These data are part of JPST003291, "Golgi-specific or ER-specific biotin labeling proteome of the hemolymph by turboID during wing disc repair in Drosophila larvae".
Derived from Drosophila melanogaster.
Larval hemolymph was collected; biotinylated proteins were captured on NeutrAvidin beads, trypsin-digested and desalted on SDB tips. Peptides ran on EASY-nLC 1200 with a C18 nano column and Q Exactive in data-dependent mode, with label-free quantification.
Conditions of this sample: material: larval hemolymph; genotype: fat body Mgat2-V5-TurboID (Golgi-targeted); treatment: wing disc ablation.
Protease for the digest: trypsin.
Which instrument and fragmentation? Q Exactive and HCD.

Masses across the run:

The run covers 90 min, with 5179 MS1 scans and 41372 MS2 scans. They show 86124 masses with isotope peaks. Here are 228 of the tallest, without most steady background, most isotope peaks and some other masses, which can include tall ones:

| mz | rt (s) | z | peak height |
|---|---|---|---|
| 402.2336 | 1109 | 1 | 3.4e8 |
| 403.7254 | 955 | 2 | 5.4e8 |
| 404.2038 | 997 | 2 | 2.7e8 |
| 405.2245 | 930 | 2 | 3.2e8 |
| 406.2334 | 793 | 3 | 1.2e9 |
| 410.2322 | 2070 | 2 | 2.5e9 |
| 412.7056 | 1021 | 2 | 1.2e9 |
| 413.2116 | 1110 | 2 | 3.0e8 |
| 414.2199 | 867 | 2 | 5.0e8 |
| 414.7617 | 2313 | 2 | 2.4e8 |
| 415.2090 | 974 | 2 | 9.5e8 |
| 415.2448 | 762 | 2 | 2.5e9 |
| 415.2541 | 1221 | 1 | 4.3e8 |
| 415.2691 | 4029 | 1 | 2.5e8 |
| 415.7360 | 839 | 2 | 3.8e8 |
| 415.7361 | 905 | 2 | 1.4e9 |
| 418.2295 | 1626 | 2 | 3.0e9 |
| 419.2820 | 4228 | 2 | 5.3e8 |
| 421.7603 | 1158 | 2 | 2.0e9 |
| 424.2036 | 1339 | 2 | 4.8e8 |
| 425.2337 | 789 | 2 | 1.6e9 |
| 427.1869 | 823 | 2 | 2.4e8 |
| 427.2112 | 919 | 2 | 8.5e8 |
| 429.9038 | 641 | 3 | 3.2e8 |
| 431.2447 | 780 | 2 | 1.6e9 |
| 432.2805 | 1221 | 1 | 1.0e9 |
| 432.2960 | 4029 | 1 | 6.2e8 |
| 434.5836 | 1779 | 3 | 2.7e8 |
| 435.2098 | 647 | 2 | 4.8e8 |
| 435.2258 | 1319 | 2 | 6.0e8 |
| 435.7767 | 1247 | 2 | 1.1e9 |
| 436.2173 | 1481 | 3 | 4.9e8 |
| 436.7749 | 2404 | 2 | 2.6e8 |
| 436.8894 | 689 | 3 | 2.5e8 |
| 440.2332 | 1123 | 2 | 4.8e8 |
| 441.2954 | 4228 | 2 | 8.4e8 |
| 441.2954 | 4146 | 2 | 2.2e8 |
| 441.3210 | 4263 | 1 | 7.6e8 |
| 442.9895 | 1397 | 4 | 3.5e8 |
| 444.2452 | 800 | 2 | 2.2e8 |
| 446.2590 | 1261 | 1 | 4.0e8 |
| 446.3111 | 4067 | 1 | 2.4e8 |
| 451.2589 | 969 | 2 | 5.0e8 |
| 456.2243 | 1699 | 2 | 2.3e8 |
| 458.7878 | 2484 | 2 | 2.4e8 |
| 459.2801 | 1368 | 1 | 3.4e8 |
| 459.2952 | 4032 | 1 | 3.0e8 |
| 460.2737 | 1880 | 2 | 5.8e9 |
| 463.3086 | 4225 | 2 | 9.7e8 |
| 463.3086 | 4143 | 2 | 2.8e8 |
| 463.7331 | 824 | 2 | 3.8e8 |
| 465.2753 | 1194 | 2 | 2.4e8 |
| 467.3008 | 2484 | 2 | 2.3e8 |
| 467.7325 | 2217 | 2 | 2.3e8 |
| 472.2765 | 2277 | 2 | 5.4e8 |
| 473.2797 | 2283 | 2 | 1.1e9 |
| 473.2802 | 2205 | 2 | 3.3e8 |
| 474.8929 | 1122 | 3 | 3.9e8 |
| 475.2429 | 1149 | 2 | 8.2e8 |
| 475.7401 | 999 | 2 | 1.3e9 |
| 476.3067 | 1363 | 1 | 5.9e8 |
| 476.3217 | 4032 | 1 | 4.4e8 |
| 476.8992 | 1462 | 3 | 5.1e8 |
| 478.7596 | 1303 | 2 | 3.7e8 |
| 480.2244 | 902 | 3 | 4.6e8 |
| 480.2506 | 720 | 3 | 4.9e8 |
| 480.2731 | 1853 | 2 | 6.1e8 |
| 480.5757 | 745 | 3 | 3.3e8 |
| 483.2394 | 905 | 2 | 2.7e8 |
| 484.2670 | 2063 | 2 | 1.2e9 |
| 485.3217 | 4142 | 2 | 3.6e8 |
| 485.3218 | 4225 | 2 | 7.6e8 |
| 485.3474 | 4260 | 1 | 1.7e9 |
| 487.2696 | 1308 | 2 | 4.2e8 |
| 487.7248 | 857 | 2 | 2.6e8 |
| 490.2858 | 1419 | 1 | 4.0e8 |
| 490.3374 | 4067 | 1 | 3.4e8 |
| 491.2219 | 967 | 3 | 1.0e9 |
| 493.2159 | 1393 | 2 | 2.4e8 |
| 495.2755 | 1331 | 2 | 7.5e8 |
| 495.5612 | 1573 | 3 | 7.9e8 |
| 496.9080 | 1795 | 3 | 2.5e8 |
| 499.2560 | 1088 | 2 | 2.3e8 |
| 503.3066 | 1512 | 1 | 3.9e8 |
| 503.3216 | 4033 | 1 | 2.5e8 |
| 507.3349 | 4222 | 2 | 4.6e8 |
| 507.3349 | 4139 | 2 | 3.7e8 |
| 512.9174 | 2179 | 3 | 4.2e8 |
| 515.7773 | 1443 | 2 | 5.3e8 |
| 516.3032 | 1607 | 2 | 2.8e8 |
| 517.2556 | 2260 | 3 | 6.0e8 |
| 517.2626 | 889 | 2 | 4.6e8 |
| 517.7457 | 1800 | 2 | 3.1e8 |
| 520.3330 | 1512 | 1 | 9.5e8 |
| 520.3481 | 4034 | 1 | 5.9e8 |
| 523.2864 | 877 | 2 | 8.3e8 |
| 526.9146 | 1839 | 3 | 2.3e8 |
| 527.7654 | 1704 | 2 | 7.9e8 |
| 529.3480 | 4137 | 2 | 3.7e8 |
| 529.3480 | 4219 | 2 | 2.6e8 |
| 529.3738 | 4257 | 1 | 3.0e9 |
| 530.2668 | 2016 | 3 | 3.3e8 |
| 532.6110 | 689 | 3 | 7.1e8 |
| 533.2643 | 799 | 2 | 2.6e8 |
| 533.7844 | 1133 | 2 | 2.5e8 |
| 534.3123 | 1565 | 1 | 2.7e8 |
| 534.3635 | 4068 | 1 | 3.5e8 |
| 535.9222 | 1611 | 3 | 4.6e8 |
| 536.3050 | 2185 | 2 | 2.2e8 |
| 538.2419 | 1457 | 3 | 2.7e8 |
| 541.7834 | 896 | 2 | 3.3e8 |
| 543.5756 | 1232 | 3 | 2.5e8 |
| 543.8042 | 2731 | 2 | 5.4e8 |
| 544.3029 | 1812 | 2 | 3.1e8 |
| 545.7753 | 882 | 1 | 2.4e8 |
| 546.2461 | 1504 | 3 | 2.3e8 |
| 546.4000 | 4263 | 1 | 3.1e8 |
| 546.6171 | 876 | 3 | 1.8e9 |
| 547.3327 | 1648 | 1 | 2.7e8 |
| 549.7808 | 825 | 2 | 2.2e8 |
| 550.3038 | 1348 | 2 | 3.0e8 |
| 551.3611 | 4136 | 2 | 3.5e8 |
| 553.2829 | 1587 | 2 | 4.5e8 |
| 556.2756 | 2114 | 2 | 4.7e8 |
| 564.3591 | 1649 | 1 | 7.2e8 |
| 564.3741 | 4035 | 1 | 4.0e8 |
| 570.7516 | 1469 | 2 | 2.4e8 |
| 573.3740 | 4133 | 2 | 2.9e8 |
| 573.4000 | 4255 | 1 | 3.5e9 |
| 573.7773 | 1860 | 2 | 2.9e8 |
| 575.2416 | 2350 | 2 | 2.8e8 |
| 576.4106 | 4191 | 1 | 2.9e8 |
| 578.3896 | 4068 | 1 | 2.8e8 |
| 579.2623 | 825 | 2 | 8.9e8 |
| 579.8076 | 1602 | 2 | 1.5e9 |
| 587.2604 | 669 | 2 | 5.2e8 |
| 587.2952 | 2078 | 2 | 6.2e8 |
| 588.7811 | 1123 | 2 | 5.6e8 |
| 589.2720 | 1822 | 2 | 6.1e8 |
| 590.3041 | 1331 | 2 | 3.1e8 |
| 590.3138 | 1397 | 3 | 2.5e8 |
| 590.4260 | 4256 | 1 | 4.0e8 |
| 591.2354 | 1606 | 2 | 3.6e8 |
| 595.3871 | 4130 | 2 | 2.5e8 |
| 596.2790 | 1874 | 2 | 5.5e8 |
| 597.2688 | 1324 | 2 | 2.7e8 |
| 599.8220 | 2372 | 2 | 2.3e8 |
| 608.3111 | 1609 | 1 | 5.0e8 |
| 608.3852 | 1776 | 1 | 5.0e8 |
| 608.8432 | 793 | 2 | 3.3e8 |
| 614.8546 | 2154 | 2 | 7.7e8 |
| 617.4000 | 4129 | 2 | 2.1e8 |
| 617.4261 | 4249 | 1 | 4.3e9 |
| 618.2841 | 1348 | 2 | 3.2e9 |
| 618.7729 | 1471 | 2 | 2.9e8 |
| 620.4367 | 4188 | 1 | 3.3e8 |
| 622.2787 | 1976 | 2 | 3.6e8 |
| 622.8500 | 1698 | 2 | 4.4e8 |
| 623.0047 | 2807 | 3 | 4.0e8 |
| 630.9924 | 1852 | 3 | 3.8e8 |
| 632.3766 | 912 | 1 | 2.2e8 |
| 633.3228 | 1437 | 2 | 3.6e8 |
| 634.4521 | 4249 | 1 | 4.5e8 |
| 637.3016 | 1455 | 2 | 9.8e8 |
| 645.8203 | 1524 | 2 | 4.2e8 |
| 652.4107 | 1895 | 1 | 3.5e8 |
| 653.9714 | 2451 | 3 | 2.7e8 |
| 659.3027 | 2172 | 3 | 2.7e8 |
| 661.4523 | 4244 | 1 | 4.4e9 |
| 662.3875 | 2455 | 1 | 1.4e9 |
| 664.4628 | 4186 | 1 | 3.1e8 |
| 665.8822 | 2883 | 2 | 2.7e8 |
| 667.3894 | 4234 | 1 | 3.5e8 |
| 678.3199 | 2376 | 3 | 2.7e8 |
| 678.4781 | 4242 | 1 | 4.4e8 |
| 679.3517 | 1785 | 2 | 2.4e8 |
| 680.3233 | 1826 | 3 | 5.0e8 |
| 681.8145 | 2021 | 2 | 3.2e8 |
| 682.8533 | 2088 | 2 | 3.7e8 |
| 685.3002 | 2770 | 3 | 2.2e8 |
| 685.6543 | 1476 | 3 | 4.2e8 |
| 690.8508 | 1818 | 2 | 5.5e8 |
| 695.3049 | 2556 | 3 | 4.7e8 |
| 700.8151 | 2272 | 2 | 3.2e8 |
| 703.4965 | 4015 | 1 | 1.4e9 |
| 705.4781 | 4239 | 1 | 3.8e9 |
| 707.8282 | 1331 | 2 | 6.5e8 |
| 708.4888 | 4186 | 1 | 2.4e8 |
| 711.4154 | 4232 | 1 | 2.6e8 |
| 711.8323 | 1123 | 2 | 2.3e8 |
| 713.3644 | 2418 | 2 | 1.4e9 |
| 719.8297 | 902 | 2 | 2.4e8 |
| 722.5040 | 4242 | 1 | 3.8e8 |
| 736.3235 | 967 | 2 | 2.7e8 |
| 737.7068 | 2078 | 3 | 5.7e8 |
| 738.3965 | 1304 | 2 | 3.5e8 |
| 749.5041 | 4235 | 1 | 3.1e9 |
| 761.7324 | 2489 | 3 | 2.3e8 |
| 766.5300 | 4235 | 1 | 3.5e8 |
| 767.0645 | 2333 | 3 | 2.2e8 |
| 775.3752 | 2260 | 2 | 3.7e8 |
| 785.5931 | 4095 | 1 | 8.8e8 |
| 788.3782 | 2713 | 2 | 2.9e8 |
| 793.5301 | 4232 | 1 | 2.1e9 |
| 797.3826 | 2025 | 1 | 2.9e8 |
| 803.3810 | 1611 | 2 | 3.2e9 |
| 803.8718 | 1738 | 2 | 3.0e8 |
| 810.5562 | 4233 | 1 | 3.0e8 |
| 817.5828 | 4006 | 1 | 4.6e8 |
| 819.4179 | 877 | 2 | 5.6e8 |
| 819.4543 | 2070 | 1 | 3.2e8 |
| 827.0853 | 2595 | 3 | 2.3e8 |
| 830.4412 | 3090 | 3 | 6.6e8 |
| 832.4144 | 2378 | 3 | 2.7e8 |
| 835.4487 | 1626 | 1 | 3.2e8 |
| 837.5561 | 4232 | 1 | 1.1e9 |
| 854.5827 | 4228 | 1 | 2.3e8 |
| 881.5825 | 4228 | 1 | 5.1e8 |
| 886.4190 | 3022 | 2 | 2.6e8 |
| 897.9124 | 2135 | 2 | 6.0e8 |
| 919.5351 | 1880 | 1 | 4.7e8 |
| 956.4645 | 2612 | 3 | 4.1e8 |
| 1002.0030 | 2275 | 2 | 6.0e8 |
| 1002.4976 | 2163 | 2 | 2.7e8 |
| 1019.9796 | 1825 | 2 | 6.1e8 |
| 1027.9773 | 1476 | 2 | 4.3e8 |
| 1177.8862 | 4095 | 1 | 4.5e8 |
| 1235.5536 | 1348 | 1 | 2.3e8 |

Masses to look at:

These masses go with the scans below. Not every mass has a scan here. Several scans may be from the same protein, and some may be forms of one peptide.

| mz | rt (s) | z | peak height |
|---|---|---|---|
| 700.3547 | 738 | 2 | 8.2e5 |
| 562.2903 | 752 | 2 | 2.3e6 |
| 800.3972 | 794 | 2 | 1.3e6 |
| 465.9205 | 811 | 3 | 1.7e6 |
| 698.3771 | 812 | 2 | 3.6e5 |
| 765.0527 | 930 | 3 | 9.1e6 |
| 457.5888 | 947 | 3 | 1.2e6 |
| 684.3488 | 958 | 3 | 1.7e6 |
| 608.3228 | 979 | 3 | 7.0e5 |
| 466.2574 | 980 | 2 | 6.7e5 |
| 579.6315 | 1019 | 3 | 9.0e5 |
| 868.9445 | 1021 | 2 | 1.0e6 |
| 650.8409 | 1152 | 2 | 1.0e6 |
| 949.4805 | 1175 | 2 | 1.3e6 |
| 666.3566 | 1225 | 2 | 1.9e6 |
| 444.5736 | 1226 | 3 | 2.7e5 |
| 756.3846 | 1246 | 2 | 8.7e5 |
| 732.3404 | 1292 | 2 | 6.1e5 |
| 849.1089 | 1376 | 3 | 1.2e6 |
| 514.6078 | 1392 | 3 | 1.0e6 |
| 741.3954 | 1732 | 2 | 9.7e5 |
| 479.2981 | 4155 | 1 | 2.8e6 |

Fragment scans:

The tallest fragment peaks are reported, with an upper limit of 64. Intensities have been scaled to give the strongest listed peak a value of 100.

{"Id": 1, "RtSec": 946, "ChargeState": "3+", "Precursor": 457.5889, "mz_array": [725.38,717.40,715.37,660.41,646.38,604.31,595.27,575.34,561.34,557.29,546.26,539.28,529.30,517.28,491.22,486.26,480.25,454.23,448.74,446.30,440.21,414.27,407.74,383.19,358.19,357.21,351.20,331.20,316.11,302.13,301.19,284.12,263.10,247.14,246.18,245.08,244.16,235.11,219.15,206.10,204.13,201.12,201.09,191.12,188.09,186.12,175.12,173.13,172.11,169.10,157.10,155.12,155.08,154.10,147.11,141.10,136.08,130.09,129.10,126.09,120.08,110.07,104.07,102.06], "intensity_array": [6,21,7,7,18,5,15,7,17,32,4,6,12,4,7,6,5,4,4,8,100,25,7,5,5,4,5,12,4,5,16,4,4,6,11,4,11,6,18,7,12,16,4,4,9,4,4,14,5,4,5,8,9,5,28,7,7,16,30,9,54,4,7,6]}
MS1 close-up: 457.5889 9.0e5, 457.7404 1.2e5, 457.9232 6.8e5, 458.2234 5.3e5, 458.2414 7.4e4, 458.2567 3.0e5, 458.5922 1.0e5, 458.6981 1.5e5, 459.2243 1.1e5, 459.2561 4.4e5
Proposed sequence: KIDEAPAAETVVK
Confidence in the match: 0.99
Alternative assignments: none
From: Protein bangles and beads (bnb, P29746)
Labelled peaks:
| m/z | ion |
|---|---|
| 102.06 | imm. E |
| 129.10 | y1-H2O |
| 130.09 | y1-NH3 |
| 147.11 | y1 |
| 173.13 | y3^2+ |
| 246.18 | y2 |
| 284.12 | int AET-H2O |
| 302.13 | int AET |
| 316.11 | int DEA |
| 357.21 | b3 |
| 407.74 | y8^2+ |
| 446.30 | y4 |
| 454.23 | b9-H2O^2+ |
| 486.26 | b4 |
| 529.30 | a5 |
| 539.28 | b5-H2O |
| 557.29 | b5 |
| 575.34 | y5 |
| 646.38 | y6 |
| 725.38 | b7 |

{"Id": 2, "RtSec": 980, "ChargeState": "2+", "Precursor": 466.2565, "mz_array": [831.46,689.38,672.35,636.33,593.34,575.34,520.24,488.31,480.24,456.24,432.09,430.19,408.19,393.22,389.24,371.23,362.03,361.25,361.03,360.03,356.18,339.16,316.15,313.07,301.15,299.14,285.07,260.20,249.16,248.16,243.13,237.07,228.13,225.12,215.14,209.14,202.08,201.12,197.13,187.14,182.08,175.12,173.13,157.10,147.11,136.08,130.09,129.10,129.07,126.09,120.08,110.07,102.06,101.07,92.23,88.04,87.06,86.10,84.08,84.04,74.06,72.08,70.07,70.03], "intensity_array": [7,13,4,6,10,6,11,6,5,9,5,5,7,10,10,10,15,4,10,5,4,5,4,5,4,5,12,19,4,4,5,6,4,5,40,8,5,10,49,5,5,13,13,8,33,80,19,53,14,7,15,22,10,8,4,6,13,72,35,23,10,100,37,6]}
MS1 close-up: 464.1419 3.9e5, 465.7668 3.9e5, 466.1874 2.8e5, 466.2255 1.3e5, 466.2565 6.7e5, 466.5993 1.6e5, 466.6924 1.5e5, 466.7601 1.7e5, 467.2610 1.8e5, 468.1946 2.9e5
Proposed sequence: EINSVELK
Confidence in the match: 0.95
Alternative assignments: none
From: Protein bangles and beads (bnb, P29746)
Labelled peaks:
| m/z | ion |
|---|---|
| 72.08 | imm. V |
| 84.04 | imm. E-H2O |
| 84.08 | imm. K-NH3 |
| 86.10 | imm. L/I |
| 87.06 | imm. N |
| 102.06 | a1 |
| 129.10 | y1-H2O |
| 130.09 | y1-NH3 |
| 147.11 | y1 |
| 215.14 | a2 |
| 225.12 | b2-H2O |
| 243.13 | b2 |
| 260.20 | y2 |
| 301.15 | int NSV |
| 316.15 | int SVE |
| 339.16 | b3-H2O |
| 371.23 | y3-H2O |
| 389.24 | y3 |
| 393.22 | y7-NH3^2+ |
| 430.19 | int NSVE |
| 488.31 | y4 |
| 575.34 | y5 |
| 672.35 | y6-NH3 |
| 689.38 | y6 |

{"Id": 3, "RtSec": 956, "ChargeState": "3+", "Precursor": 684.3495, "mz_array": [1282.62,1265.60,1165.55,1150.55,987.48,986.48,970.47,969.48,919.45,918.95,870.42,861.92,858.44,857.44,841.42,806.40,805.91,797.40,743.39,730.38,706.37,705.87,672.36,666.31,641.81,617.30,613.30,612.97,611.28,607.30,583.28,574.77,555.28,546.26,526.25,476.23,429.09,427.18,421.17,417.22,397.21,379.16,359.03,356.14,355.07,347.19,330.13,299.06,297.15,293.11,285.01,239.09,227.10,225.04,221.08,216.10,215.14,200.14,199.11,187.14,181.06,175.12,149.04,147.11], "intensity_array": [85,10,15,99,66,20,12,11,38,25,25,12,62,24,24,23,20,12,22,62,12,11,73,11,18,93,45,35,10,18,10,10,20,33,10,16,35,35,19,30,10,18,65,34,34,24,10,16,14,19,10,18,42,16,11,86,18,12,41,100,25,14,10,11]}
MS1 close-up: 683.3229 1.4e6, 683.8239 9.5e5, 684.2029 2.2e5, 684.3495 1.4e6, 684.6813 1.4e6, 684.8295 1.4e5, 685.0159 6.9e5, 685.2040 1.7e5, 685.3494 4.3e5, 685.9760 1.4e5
Proposed sequence: TLPEEAKPAQENAPVEAEK
Confidence in the match: 0.99
Alternative assignments: none
From: Protein bangles and beads (bnb, P29746)
Labelled peaks:
| m/z | ion |
|---|---|
| 147.11 | y1 |
| 187.14 | a2 |
| 215.14 | b2 |
| 297.15 | int PAQ |
| 330.13 | int EEA |
| 347.19 | y3 |
| 356.14 | int PEE |
| 397.21 | int APVE |
| 427.18 | int PEEA |
| 476.23 | y4 |
| 526.25 | int PVEAE |
| 555.28 | int PEEAK |
| 611.28 | int PAQENA |
| 612.97 | y17^3+ |
| 613.30 | y17^3+ 13C |
| 641.81 | y12^2+ |
| 672.36 | y6 |
| 705.87 | y13^2+ |
| 706.37 | y13^2+ 13C |
| 743.39 | y7 |
| 797.40 | y15-NH3^2+ |
| 805.91 | y15^2+ |
| 857.44 | y8 |
| 861.92 | y16-NH3^2+ |
| 870.42 | y16^2+ |
| 918.95 | y17^2+ |
| 919.45 | y17^2+ 13C |
| 986.48 | y9 |
| 1265.60 | y12-NH3 |
| 1282.62 | y12 |

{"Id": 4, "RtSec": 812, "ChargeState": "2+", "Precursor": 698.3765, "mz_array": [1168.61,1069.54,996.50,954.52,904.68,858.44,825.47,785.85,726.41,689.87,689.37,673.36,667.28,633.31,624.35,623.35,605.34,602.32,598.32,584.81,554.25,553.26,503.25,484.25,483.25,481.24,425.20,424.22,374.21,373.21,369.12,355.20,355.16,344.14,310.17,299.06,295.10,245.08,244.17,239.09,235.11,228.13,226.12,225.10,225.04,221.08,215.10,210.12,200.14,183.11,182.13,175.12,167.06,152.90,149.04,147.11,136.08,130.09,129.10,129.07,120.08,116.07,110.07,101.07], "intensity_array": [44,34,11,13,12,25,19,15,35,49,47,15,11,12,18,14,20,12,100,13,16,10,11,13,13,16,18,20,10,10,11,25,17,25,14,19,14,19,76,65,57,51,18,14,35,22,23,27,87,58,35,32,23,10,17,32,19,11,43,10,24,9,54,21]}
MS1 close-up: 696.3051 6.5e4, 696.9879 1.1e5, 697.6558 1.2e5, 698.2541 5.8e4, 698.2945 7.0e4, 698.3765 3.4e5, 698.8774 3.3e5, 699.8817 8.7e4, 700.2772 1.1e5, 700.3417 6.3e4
Proposed sequence: QVVDEVKPQEPK
Confidence in the match: 0.99
Alternative assignments: none
From: Protein bangles and beads (bnb, P29746)
Labelled peaks:
| m/z | ion |
|---|---|
| 101.07 | a1 |
| 129.10 | y1-H2O |
| 130.09 | y1-NH3 |
| 147.11 | y1 |
| 200.14 | a2 |
| 210.12 | b2-H2O |
| 215.10 | int VD |
| 226.12 | int PQ |
| 228.13 | b2 |
| 244.17 | y2 |
| 245.08 | int DE |
| 310.17 | b3-NH3 |
| 344.14 | int VDE |
| 355.16 | int PQE |
| 355.20 | y3-H2O |
| 373.21 | y3 |
| 424.22 | b4-H2O |
| 425.20 | b4-NH3 |
| 483.25 | y4-H2O |
| 484.25 | y4-NH3 |
| 553.26 | b5-H2O |
| 554.25 | b5-NH3 |
| 584.81 | y10^2+ |
| 598.32 | y5 |
| 689.37 | parent-H2O^2+ |
| 689.87 | parent-NH3^2+ |
| 726.41 | y6 |
| 825.47 | y7 |
| 954.52 | y8 |
| 1069.54 | y9 |
| 1168.61 | y10 |

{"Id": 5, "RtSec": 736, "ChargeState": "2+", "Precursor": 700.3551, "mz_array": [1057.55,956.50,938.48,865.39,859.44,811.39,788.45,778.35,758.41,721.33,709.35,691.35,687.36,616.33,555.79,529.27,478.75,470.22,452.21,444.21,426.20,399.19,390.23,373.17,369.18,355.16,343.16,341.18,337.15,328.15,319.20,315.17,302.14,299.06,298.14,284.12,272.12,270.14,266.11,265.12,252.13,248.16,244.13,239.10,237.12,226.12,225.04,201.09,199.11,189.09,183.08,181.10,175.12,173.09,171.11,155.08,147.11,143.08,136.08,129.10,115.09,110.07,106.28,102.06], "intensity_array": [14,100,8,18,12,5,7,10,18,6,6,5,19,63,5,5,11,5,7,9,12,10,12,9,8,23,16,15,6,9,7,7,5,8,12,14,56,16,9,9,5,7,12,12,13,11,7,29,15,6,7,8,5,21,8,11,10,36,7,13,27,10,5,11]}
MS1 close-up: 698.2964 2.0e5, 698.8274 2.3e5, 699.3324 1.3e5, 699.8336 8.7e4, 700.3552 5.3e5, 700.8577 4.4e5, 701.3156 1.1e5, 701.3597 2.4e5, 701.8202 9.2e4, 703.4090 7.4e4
Proposed sequence: AAEATPTAAPEAATK
Confidence in the match: 0.99
Alternative assignments: none
From: Protein bangles and beads (bnb, P29746)
Labelled peaks:
| m/z | ion |
|---|---|
| 102.06 | imm. E |
| 115.09 | a2 |
| 129.10 | y1-H2O |
| 143.08 | b2 |
| 147.11 | y1 |
| 155.08 | int AT-H2O |
| 171.11 | int TP-CO |
| 173.09 | int AT |
| 181.10 | int TP-H2O |
| 183.08 | int AE-H2O |
| 199.11 | int TP |
| 201.09 | int AE |
| 244.13 | a3 |
| 248.16 | y2 |
| 252.13 | int ATP-H2O |
| 270.14 | int ATP |
| 272.12 | b3 |
| 284.12 | int EAT-H2O |
| 298.14 | int APE |
| 302.14 | int EAT |
| 315.17 | a4 |
| 319.20 | y3 |
| 341.18 | int PTAA |
| 343.16 | b4 |
| 369.18 | int AAPE |
| 373.17 | int AEAT |
| 390.23 | y4 |
| 399.19 | int EATP |
| 426.20 | b5-H2O |
| 444.21 | b5 |
| 470.22 | int PEAAT |
| 478.75 | y10^2+ |
| 555.79 | y12-H2O^2+ |
| 616.33 | y6 |
| 687.36 | y7 |
| 691.35 | parent-H2O^2+ |
| 758.41 | y8 |
| 859.44 | y9 |
| 938.48 | y10-H2O |
| 956.50 | y10 |
| 1057.55 | y11 |

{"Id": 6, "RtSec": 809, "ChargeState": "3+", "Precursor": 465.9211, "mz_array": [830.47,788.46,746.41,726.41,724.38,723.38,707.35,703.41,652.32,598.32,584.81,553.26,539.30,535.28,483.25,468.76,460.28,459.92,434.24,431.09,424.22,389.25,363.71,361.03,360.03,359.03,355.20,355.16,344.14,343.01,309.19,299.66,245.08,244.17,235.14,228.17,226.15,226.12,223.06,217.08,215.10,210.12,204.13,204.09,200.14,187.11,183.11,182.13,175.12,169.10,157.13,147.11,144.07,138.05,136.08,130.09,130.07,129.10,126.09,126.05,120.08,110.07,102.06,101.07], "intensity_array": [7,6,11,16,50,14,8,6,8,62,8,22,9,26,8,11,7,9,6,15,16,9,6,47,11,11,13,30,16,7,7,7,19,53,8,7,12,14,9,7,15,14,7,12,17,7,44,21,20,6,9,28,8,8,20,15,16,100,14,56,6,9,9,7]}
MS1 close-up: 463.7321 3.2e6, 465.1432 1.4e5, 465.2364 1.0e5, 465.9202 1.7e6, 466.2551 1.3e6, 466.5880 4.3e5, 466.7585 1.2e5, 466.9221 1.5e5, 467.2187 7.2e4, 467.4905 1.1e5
The same neutral mass as scan 4, in a different charge state and at about the same time. Recurring here: that scan's y1, y2, y5, y6 and y10^2+.
Proposed sequence: QVVDEVKPQEPK
Confidence in the match: 0.99
Alternative assignments: none
From: Protein bangles and beads (bnb, P29746)
Labelled peaks:
| m/z | ion |
|---|---|
| 101.07 | a1 |
| 102.06 | imm. E |
| 129.10 | y1-H2O |
| 130.09 | y1-NH3 |
| 147.11 | y1 |
| 187.11 | y3^2+ |
| 200.14 | a2 |
| 210.12 | b2-H2O |
| 226.15 | y2-H2O |
| 244.17 | y2 |
| 299.66 | y5^2+ |
| 309.19 | b3-H2O |
| 344.14 | int VDE |
| 355.16 | int PQE |
| 355.20 | y3-H2O |
| 363.71 | y6^2+ |
| 424.22 | b4-H2O |
| 459.92 | parent-H2O^3+ |
| 468.76 | y8-H2O^2+ |
| 483.25 | y4-H2O |
| 535.28 | y9^2+ |
| 553.26 | b5-H2O |
| 584.81 | y10^2+ |
| 598.32 | y5 |
| 652.32 | b6-H2O |
| 726.41 | y6 |

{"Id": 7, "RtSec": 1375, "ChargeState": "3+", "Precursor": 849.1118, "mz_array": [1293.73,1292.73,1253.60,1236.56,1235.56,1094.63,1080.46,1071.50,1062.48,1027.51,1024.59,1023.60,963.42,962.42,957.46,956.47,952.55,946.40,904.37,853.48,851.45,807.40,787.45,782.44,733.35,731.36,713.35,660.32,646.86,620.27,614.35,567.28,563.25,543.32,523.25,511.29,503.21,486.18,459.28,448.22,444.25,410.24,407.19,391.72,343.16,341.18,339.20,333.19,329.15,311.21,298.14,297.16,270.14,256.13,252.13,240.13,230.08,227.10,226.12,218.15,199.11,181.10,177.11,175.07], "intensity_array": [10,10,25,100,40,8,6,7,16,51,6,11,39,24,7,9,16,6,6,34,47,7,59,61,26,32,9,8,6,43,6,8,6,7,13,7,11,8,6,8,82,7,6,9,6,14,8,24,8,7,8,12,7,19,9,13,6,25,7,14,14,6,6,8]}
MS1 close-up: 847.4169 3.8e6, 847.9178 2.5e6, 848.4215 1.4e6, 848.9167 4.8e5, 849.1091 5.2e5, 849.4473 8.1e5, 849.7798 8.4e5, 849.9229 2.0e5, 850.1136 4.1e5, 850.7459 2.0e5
Proposed sequence: KTEETAAPAGAPEPTAAVAPAAVPEAK
Confidence in the match: 0.99
Alternative assignments: none
From: Protein bangles and beads (bnb, P29746)
Labelled peaks:
| m/z | ion |
|---|---|
| 181.10 | int PT-H2O |
| 199.11 | int PT |
| 218.15 | y2 |
| 226.12 | int PAG |
| 227.10 | int PE |
| 240.13 | int AAP |
| 252.13 | int PTA-H2O |
| 270.14 | int PTA |
| 297.16 | int APAG |
| 339.20 | int AVAP |
| 341.18 | b3-H2O |
| 391.72 | y8^2+ |
| 444.25 | y4 |
| 511.29 | int PTAAVA |
| 523.25 | int PAGAPE |
| 543.32 | y5 |
| 567.28 | int PEPTAA |
| 614.35 | y6 |
| 646.86 | y14^2+ |
| 660.32 | b6 |
| 713.35 | b7-H2O |
| 731.36 | b7 |
| 782.44 | y8 |
| 853.48 | y9 |
| 952.55 | y10 |
| 956.47 | b10 |
| 1027.51 | b11 |
| 1094.63 | y12 |
| 1253.60 | b13 |
| 1292.73 | y14 |
| 1293.73 | y14 13C |

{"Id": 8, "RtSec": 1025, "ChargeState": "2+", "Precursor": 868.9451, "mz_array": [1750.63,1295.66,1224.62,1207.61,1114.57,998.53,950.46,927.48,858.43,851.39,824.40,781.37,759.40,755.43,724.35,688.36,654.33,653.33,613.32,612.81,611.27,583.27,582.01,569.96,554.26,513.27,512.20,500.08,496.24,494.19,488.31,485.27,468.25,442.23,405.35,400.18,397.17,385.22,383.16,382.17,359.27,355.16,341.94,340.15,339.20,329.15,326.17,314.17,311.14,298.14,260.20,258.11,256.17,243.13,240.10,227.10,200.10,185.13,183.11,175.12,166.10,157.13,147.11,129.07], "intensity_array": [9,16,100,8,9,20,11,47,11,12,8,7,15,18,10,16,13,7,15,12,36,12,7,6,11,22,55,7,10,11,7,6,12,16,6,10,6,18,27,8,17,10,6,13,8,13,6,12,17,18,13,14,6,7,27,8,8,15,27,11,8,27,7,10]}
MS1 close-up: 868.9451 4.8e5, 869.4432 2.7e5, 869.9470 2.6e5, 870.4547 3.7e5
Proposed sequence: AIEQAPEAPAANAEVQK
Confidence in the match: 0.99
Alternative assignments: none
From: Protein bangles and beads (bnb, P29746)
Labelled peaks:
| m/z | ion |
|---|---|
| 147.11 | y1 |
| 157.13 | a2 |
| 185.13 | b2 |
| 298.14 | int APE |
| 311.14 | int EQA-H2O |
| 314.17 | b3 |
| 329.15 | int EQA |
| 442.23 | b4 |
| 485.27 | y4-H2O |
| 496.24 | b5-NH3 |
| 513.27 | b5 |
| 554.26 | int PAANAE |
| 612.81 | y12^2+ |
| 613.32 | y12^2+ 13C |
| 688.36 | y6 |
| 759.40 | y7 |
| 927.48 | y9 |
| 998.53 | y10 |
| 1207.61 | y12-NH3 |
| 1224.62 | y12 |
| 1295.66 | y13 |

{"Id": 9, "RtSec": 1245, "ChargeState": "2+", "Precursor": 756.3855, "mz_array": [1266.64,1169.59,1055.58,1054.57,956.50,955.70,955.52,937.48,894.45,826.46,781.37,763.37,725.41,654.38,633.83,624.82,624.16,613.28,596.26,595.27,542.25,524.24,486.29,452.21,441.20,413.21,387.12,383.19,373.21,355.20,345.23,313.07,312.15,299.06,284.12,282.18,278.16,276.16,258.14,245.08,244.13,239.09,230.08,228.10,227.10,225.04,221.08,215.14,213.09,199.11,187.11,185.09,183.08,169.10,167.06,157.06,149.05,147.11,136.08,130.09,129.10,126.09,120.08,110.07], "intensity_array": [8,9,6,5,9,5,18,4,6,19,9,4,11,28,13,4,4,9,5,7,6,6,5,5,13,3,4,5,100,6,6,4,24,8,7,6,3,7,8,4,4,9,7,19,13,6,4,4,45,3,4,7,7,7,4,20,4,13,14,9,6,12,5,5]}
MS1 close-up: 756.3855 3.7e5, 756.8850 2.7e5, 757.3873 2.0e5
Proposed sequence: SSAPDVETAPAIPEK
Confidence in the match: 0.99
Alternative assignments: none
From: Protein bangles and beads (bnb, P29746)
Labelled peaks:
| m/z | ion |
|---|---|
| 129.10 | y1-H2O |
| 130.09 | y1-NH3 |
| 147.11 | y1 |
| 157.06 | b2-H2O |
| 169.10 | int AP |
| 185.09 | int PD-CO |
| 199.11 | int PE-CO |
| 213.09 | int PD |
| 227.10 | int PE |
| 228.10 | b3-H2O |
| 258.14 | y2-H2O |
| 276.16 | y2 |
| 282.18 | int PAI |
| 284.12 | int APD |
| 312.15 | int PDV |
| 355.20 | y3-H2O |
| 373.21 | y3 |
| 383.19 | int APDV |
| 441.20 | int PDVE |
| 486.29 | y4 |
| 613.28 | int PDVETA |
| 624.82 | y12-H2O^2+ |
| 633.83 | y12^2+ |
| 654.38 | y6 |
| 725.41 | y7 |
| 826.46 | y8 |
| 955.52 | y9 |
| 1054.57 | y10 |
| 1169.59 | y11 |
| 1266.64 | y12 |

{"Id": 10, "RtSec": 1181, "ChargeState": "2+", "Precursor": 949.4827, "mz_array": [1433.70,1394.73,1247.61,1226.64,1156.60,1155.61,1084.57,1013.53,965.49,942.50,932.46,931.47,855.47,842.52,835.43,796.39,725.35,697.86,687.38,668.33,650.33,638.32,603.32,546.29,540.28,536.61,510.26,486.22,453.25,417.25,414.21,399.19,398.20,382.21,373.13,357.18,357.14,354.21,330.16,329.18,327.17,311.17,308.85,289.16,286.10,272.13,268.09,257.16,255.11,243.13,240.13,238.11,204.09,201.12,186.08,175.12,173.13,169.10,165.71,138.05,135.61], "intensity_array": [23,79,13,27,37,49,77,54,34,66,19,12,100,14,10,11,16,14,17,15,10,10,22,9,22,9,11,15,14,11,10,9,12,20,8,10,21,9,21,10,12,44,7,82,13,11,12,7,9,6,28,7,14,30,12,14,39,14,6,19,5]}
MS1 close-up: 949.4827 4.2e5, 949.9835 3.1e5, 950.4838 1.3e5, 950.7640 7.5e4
Proposed sequence: SIESSPAAAAASPAAQAAQAK
Confidence in the match: 0.99
Alternative assignments: none
From: Protein bangles and beads (bnb, P29746)
Labelled peaks:
| m/z | ion |
|---|---|
| 169.10 | int PA |
| 173.13 | a2 |
| 201.12 | b2 |
| 240.13 | int PAA |
| 243.13 | int IE |
| 311.17 | int PAAA |
| 327.17 | int SPAA |
| 329.18 | y3-NH3 |
| 330.16 | b3 |
| 382.21 | int PAAAA |
| 399.19 | b4-H2O |
| 417.25 | y4 |
| 453.25 | int PAAAAA |
| 486.22 | b5-H2O |
| 510.26 | int PAAQAA |
| 687.38 | y7 |
| 697.86 | y16^2+ |
| 725.35 | b8-H2O |
| 796.39 | b9-H2O |
| 855.47 | y9 |
| 942.50 | y10 |
| 1013.53 | y11 |
| 1084.57 | y12 |
| 1155.61 | y13 |
| 1226.64 | y14 |
| 1394.73 | y16 |

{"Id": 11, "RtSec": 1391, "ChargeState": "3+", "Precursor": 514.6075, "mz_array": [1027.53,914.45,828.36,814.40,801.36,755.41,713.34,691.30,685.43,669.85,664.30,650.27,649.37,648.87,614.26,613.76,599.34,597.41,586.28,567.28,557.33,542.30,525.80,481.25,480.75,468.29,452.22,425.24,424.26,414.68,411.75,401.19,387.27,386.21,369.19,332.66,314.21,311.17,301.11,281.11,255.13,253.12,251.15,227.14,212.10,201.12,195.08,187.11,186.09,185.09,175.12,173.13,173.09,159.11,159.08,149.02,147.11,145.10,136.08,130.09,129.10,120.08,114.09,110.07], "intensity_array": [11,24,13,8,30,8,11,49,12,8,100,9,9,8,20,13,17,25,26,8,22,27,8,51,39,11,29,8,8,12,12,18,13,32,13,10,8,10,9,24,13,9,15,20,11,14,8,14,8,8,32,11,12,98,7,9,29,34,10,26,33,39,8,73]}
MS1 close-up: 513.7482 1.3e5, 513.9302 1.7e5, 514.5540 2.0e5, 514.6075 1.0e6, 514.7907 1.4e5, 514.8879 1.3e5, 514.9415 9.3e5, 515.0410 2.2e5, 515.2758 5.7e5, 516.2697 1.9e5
Proposed sequence: SVQTVILHPDYNR
Confidence in the match: 0.99
Alternative assignments: none
From: Phenoloxidase-activating factor 2 (Sph242, Q95RS6)
Labelled peaks:
| m/z | ion |
|---|---|
| 110.07 | imm. H |
| 136.08 | imm. Y |
| 159.11 | a2 |
| 175.12 | y1 |
| 187.11 | b2 |
| 314.21 | int TVI |
| 332.66 | y5^2+ |
| 401.19 | y6^2+ |
| 452.22 | y3 |
| 664.30 | y5 |
| 669.85 | y11-NH3^2+ |
| 801.36 | y6 |
| 914.45 | y7 |
| 1027.53 | y8 |

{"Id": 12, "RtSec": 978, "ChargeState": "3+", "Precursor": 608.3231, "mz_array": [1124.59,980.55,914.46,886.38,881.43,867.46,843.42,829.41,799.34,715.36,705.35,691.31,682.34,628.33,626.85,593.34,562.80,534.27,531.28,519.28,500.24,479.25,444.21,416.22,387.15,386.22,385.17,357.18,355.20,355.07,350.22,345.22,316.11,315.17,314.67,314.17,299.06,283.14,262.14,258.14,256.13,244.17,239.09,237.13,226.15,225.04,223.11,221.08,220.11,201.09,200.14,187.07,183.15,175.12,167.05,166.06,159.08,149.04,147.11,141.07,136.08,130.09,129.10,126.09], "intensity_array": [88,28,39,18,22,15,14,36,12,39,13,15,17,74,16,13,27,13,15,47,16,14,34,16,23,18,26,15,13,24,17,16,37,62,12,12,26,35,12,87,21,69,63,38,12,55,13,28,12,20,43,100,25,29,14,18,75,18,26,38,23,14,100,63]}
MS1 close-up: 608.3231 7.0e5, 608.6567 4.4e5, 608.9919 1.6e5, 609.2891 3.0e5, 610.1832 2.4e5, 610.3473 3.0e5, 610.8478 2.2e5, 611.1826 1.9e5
Proposed sequence: GEEAIAKPIAQSPSAEPK
Confidence in the match: 0.99
Alternative assignments: none
From: Protein bangles and beads (bnb, P29746)
Labelled peaks:
| m/z | ion |
|---|---|
| 129.10 | y1-H2O |
| 130.09 | y1-NH3 |
| 147.11 | y1 |
| 159.08 | a2 |
| 187.07 | b2 |
| 226.15 | y2-H2O |
| 244.17 | y2 |
| 256.13 | int PSA |
| 314.17 | int EAI |
| 314.67 | y6^2+ |
| 316.11 | b3 |
| 355.20 | y3-H2O |
| 385.17 | int PSAE |
| 387.15 | b4 |
| 500.24 | b5 |
| 531.28 | y5 |
| 562.80 | y11^2+ |
| 626.85 | y12^2+ |
| 628.33 | y6 |
| 682.34 | b7-NH3 |
| 715.36 | y7 |
| 843.42 | y8 |
| 914.46 | y9 |
| 1124.59 | y11 |

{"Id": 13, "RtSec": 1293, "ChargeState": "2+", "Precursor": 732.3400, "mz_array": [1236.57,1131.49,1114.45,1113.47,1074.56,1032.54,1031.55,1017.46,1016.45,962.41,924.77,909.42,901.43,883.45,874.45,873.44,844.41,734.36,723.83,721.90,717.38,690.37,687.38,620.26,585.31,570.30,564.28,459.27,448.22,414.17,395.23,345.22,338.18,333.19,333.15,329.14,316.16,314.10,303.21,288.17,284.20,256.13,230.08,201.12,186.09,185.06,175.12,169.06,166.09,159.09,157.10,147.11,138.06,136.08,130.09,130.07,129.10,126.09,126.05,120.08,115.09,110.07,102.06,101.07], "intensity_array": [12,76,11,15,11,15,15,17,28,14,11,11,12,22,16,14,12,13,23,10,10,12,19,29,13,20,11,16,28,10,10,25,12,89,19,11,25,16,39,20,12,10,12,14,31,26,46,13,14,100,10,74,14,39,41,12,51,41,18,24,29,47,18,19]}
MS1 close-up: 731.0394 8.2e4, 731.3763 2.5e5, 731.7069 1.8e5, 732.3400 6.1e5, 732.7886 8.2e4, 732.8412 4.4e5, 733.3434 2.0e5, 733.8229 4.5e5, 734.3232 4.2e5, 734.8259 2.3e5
Proposed sequence: not identified

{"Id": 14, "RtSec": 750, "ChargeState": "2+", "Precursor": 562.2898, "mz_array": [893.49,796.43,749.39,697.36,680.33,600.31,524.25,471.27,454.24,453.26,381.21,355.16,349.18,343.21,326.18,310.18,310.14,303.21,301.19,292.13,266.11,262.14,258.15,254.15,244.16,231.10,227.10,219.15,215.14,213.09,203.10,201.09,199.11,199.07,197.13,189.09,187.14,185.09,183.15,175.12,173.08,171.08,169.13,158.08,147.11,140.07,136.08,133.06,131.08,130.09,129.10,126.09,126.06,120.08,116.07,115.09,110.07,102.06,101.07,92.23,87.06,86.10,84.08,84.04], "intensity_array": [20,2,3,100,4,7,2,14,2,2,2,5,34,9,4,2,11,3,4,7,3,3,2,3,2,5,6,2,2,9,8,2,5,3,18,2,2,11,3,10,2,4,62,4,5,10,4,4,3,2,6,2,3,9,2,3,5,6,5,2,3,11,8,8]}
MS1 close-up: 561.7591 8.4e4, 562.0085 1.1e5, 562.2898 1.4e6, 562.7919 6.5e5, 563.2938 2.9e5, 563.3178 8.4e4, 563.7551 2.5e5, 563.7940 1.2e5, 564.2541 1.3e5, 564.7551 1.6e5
Proposed sequence: ETPVPEQPAR
Confidence in the match: 0.99
Alternative assignments: none
From: Protein bangles and beads (bnb, P29746)
Labelled peaks:
| m/z | ion |
|---|---|
| 84.04 | imm. E-H2O |
| 101.07 | imm. Q |
| 102.06 | a1 |
| 169.13 | int PV-CO |
| 175.12 | y1 |
| 197.13 | int PV |
| 199.11 | int TP |
| 203.10 | a2 |
| 213.09 | b2-H2O |
| 227.10 | int PE |
| 231.10 | b2 |
| 310.14 | b3-H2O |
| 326.18 | y3-NH3 |
| 343.21 | y3 |
| 349.18 | y6^2+ |
| 355.16 | int PEQ |
| 453.26 | y4-H2O |
| 454.24 | y4-NH3 |
| 471.27 | y4 |
| 600.31 | y5 |
| 680.33 | y6-NH3 |
| 697.36 | y6 |
| 796.43 | y7 |
| 893.49 | y8 |

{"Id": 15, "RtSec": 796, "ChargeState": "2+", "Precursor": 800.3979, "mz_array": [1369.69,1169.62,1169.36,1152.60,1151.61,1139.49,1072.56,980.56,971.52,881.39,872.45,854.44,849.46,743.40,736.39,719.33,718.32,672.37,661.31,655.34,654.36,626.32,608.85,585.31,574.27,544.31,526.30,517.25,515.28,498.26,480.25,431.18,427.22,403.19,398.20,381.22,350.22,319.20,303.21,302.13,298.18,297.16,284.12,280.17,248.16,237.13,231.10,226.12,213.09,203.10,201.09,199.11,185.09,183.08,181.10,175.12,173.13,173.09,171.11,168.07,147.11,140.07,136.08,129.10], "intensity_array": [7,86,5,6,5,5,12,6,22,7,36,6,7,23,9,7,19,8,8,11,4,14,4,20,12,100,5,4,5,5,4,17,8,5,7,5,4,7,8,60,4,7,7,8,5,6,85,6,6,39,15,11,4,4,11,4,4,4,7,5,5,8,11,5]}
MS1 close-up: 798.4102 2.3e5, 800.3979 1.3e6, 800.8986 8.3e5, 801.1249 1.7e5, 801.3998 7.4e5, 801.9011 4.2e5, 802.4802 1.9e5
Proposed sequence: TEAEPTVEAQPQATK
Confidence in the match: 0.99
Alternative assignments: none
From: Protein bangles and beads (bnb, P29746)
Labelled peaks:
| m/z | ion |
|---|---|
| 129.10 | y1-H2O |
| 147.11 | y1 |
| 171.11 | int PT-CO |
| 173.09 | int AT |
| 181.10 | int PT-H2O |
| 183.08 | int EA-H2O |
| 199.11 | int PT |
| 201.09 | int EA |
| 203.10 | a2 |
| 213.09 | b2-H2O |
| 226.12 | int QP |
| 231.10 | b2 |
| 248.16 | y2 |
| 280.17 | int PTV-H2O |
| 284.12 | b3-H2O |
| 297.16 | int AQP |
| 298.18 | int PTV |
| 302.13 | b3 |
| 319.20 | y3 |
| 398.20 | int PQAT |
| 427.22 | int EPTV |
| 431.18 | b4 |
| 498.26 | int PTVEA |
| 526.30 | y5-H2O |
| 544.31 | y5 |
| 585.31 | y11^2+ |
| 626.32 | int PTVEAQ |
| 654.36 | y6-H2O |
| 655.34 | y6-NH3 |
| 672.37 | y6 |
| 743.40 | y7 |
| 854.44 | y8-H2O |
| 872.45 | y8 |
| 971.52 | y9 |
| 1072.56 | y10 |
| 1151.61 | y11-H2O |
| 1169.62 | y11 |
| 1369.69 | y13 |

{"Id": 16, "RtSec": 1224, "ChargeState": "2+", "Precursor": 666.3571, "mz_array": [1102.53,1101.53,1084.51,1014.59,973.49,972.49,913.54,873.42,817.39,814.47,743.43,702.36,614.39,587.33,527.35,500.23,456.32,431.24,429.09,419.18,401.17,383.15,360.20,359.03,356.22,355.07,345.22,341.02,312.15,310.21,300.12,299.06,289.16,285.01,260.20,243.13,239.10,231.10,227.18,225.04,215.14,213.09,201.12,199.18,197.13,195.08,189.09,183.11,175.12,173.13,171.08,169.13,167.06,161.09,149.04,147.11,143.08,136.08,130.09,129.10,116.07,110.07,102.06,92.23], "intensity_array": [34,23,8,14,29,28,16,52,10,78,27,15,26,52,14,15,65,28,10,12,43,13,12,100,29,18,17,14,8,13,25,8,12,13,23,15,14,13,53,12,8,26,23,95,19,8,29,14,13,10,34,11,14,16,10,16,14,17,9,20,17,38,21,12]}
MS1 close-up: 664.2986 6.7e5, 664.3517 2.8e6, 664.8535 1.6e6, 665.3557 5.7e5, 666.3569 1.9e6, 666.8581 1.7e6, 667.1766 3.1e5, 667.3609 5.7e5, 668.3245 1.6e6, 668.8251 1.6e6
Proposed sequence: STETVAESAPVLK
Confidence in the match: 0.99
Alternative assignments: none
From: Protein bangles and beads (bnb, P29746)
Labelled peaks:
| m/z | ion |
|---|---|
| 102.06 | imm. E |
| 129.10 | y1-H2O |
| 130.09 | y1-NH3 |
| 147.11 | y1 |
| 161.09 | a2 |
| 171.08 | b2-H2O |
| 189.09 | b2 |
| 260.20 | y2 |
| 300.12 | b3-H2O |
| 310.21 | int PVL |
| 401.17 | b4-H2O |
| 419.18 | b4 |
| 456.32 | y4 |
| 500.23 | b5-H2O |
| 527.35 | y5 |
| 614.39 | y6 |
| 743.43 | y7 |
| 814.47 | y8 |
| 913.54 | y9 |
| 1014.59 | y10 |

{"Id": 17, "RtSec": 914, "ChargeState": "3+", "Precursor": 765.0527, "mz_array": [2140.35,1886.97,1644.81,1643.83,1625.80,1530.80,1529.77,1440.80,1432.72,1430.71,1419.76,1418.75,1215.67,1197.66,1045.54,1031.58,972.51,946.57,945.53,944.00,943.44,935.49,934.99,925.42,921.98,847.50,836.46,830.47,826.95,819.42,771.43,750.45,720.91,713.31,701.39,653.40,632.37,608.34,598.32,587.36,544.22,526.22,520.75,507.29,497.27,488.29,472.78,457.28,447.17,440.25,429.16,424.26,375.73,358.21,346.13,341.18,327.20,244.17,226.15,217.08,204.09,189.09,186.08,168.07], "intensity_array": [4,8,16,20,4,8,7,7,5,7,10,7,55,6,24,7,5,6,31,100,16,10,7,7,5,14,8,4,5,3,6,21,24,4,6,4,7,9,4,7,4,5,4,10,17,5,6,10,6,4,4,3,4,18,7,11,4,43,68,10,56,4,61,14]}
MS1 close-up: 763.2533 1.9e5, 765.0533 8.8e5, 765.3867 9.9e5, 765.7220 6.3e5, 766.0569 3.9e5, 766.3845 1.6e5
Proposed sequence: unassigned

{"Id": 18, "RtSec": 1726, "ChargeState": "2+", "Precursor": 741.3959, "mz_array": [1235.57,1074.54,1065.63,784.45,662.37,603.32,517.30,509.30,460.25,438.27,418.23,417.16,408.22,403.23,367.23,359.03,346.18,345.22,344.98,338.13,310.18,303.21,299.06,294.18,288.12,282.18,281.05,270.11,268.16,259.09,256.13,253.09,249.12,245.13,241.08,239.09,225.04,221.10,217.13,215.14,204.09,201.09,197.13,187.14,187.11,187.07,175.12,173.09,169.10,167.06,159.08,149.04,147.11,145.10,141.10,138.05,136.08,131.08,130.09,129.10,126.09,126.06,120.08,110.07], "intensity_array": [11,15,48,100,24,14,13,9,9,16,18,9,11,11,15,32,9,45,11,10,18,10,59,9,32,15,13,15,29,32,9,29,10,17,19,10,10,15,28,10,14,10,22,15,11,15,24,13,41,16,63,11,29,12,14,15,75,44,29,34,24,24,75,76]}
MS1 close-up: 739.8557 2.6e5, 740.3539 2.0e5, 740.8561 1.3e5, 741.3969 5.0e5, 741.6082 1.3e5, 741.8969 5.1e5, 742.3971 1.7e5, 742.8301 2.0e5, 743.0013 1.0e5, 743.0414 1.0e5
Proposed sequence: SAEEPAIPAVVAAEK
Confidence in the match: 0.99
Alternative assignments: none
From: Protein bangles and beads (bnb, P29746)
Labelled peaks:
| m/z | ion |
|---|---|
| 129.10 | y1-H2O |
| 130.09 | y1-NH3 |
| 131.08 | a2 |
| 147.11 | y1 |
| 159.08 | b2 |
| 268.16 | int PAV |
| 270.11 | b3-H2O |
| 282.18 | int PAI |
| 288.12 | b3 |
| 367.23 | int PAVV |
| 417.16 | b4 |
| 418.23 | y4 |
| 438.27 | int PAVVA |
| 517.30 | y5 |
| 784.45 | y8 |
| 1065.63 | y11 |

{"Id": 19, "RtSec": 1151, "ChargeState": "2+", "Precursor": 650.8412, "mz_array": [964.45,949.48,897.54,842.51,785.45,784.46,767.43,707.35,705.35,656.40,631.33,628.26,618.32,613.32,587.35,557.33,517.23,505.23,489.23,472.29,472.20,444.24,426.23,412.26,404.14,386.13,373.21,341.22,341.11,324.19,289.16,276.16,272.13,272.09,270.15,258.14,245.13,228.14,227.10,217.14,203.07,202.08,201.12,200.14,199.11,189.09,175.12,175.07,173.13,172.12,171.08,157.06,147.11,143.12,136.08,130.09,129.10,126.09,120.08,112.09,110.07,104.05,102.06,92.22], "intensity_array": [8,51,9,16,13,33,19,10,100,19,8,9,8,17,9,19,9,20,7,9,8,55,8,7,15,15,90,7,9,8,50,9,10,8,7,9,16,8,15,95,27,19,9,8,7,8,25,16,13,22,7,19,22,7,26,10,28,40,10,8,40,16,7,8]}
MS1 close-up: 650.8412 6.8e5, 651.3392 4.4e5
Proposed sequence: SDSNIQVIAPEK
Confidence in the match: 0.99
Alternative assignments: none
From: Protein bangles and beads (bnb, P29746)
Labelled peaks:
| m/z | ion |
|---|---|
| 102.06 | imm. E |
| 129.10 | y1-H2O |
| 130.09 | y1-NH3 |
| 147.11 | y1 |
| 175.07 | a2 |
| 203.07 | b2 |
| 258.14 | y2-H2O |
| 272.09 | b3-H2O |
| 276.16 | y2 |
| 341.22 | int IQV |
| 373.21 | y3 |
| 386.13 | b4-H2O |
| 404.14 | b4 |
| 412.26 | int QVIA |
| 426.23 | y4-H2O |
| 444.24 | y4 |
| 489.23 | a5 |
| 517.23 | b5 |
| 557.33 | y5 |
| 628.26 | b6-NH3 |
| 656.40 | y6 |
| 767.43 | y7-NH3 |
| 784.46 | y7 |
| 897.54 | y8 |

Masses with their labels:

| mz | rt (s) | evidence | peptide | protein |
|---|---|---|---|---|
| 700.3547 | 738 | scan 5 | AAEATPTAAPEAATK | bnb |
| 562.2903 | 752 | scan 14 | ETPVPEQPAR | bnb |
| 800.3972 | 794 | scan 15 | TEAEPTVEAQPQATK | bnb |
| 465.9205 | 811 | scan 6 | QVVDEVKPQEPK | bnb |
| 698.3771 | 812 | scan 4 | QVVDEVKPQEPK | bnb |
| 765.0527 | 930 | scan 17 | unassigned | - |
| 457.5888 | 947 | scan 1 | KIDEAPAAETVVK | bnb |
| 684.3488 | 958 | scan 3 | TLPEEAKPAQENAPVEAEK | bnb |
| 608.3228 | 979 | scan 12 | GEEAIAKPIAQSPSAEPK | bnb |
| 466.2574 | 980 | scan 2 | EINSVELK | bnb |
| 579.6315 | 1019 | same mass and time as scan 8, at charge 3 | AIEQAPEAPAANAEVQK | bnb |
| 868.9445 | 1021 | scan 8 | AIEQAPEAPAANAEVQK | bnb |
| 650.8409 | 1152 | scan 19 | SDSNIQVIAPEK | bnb |
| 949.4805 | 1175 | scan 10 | SIESSPAAAAASPAAQAAQAK | bnb |
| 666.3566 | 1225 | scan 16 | STETVAESAPVLK | bnb |
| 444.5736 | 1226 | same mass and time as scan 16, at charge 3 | STETVAESAPVLK | bnb |
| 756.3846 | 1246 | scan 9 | SSAPDVETAPAIPEK | bnb |
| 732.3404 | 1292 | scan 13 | unassigned | - |
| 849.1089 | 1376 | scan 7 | KTEETAAPAGAPEPTAAVAPAAVPEAK | bnb |
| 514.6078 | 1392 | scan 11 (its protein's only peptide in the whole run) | SVQTVILHPDYNR | Sph242 (rests on one peptide) |
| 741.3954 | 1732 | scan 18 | SAEEPAIPAVVAAEK | bnb |
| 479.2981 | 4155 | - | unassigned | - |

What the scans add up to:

- Scans 1, 2, 3, 4, 5, 6, 7, 8, 9, 10, 12, 14, 15, 16, 18 and 19: 15 peptides of Protein bangles and beads (bnb, P29746). These scans cover residues 94-116, 118-136, 144-187, 192-216, 241-267, 269-289, 302-314 and 353-410 of its 442 residues.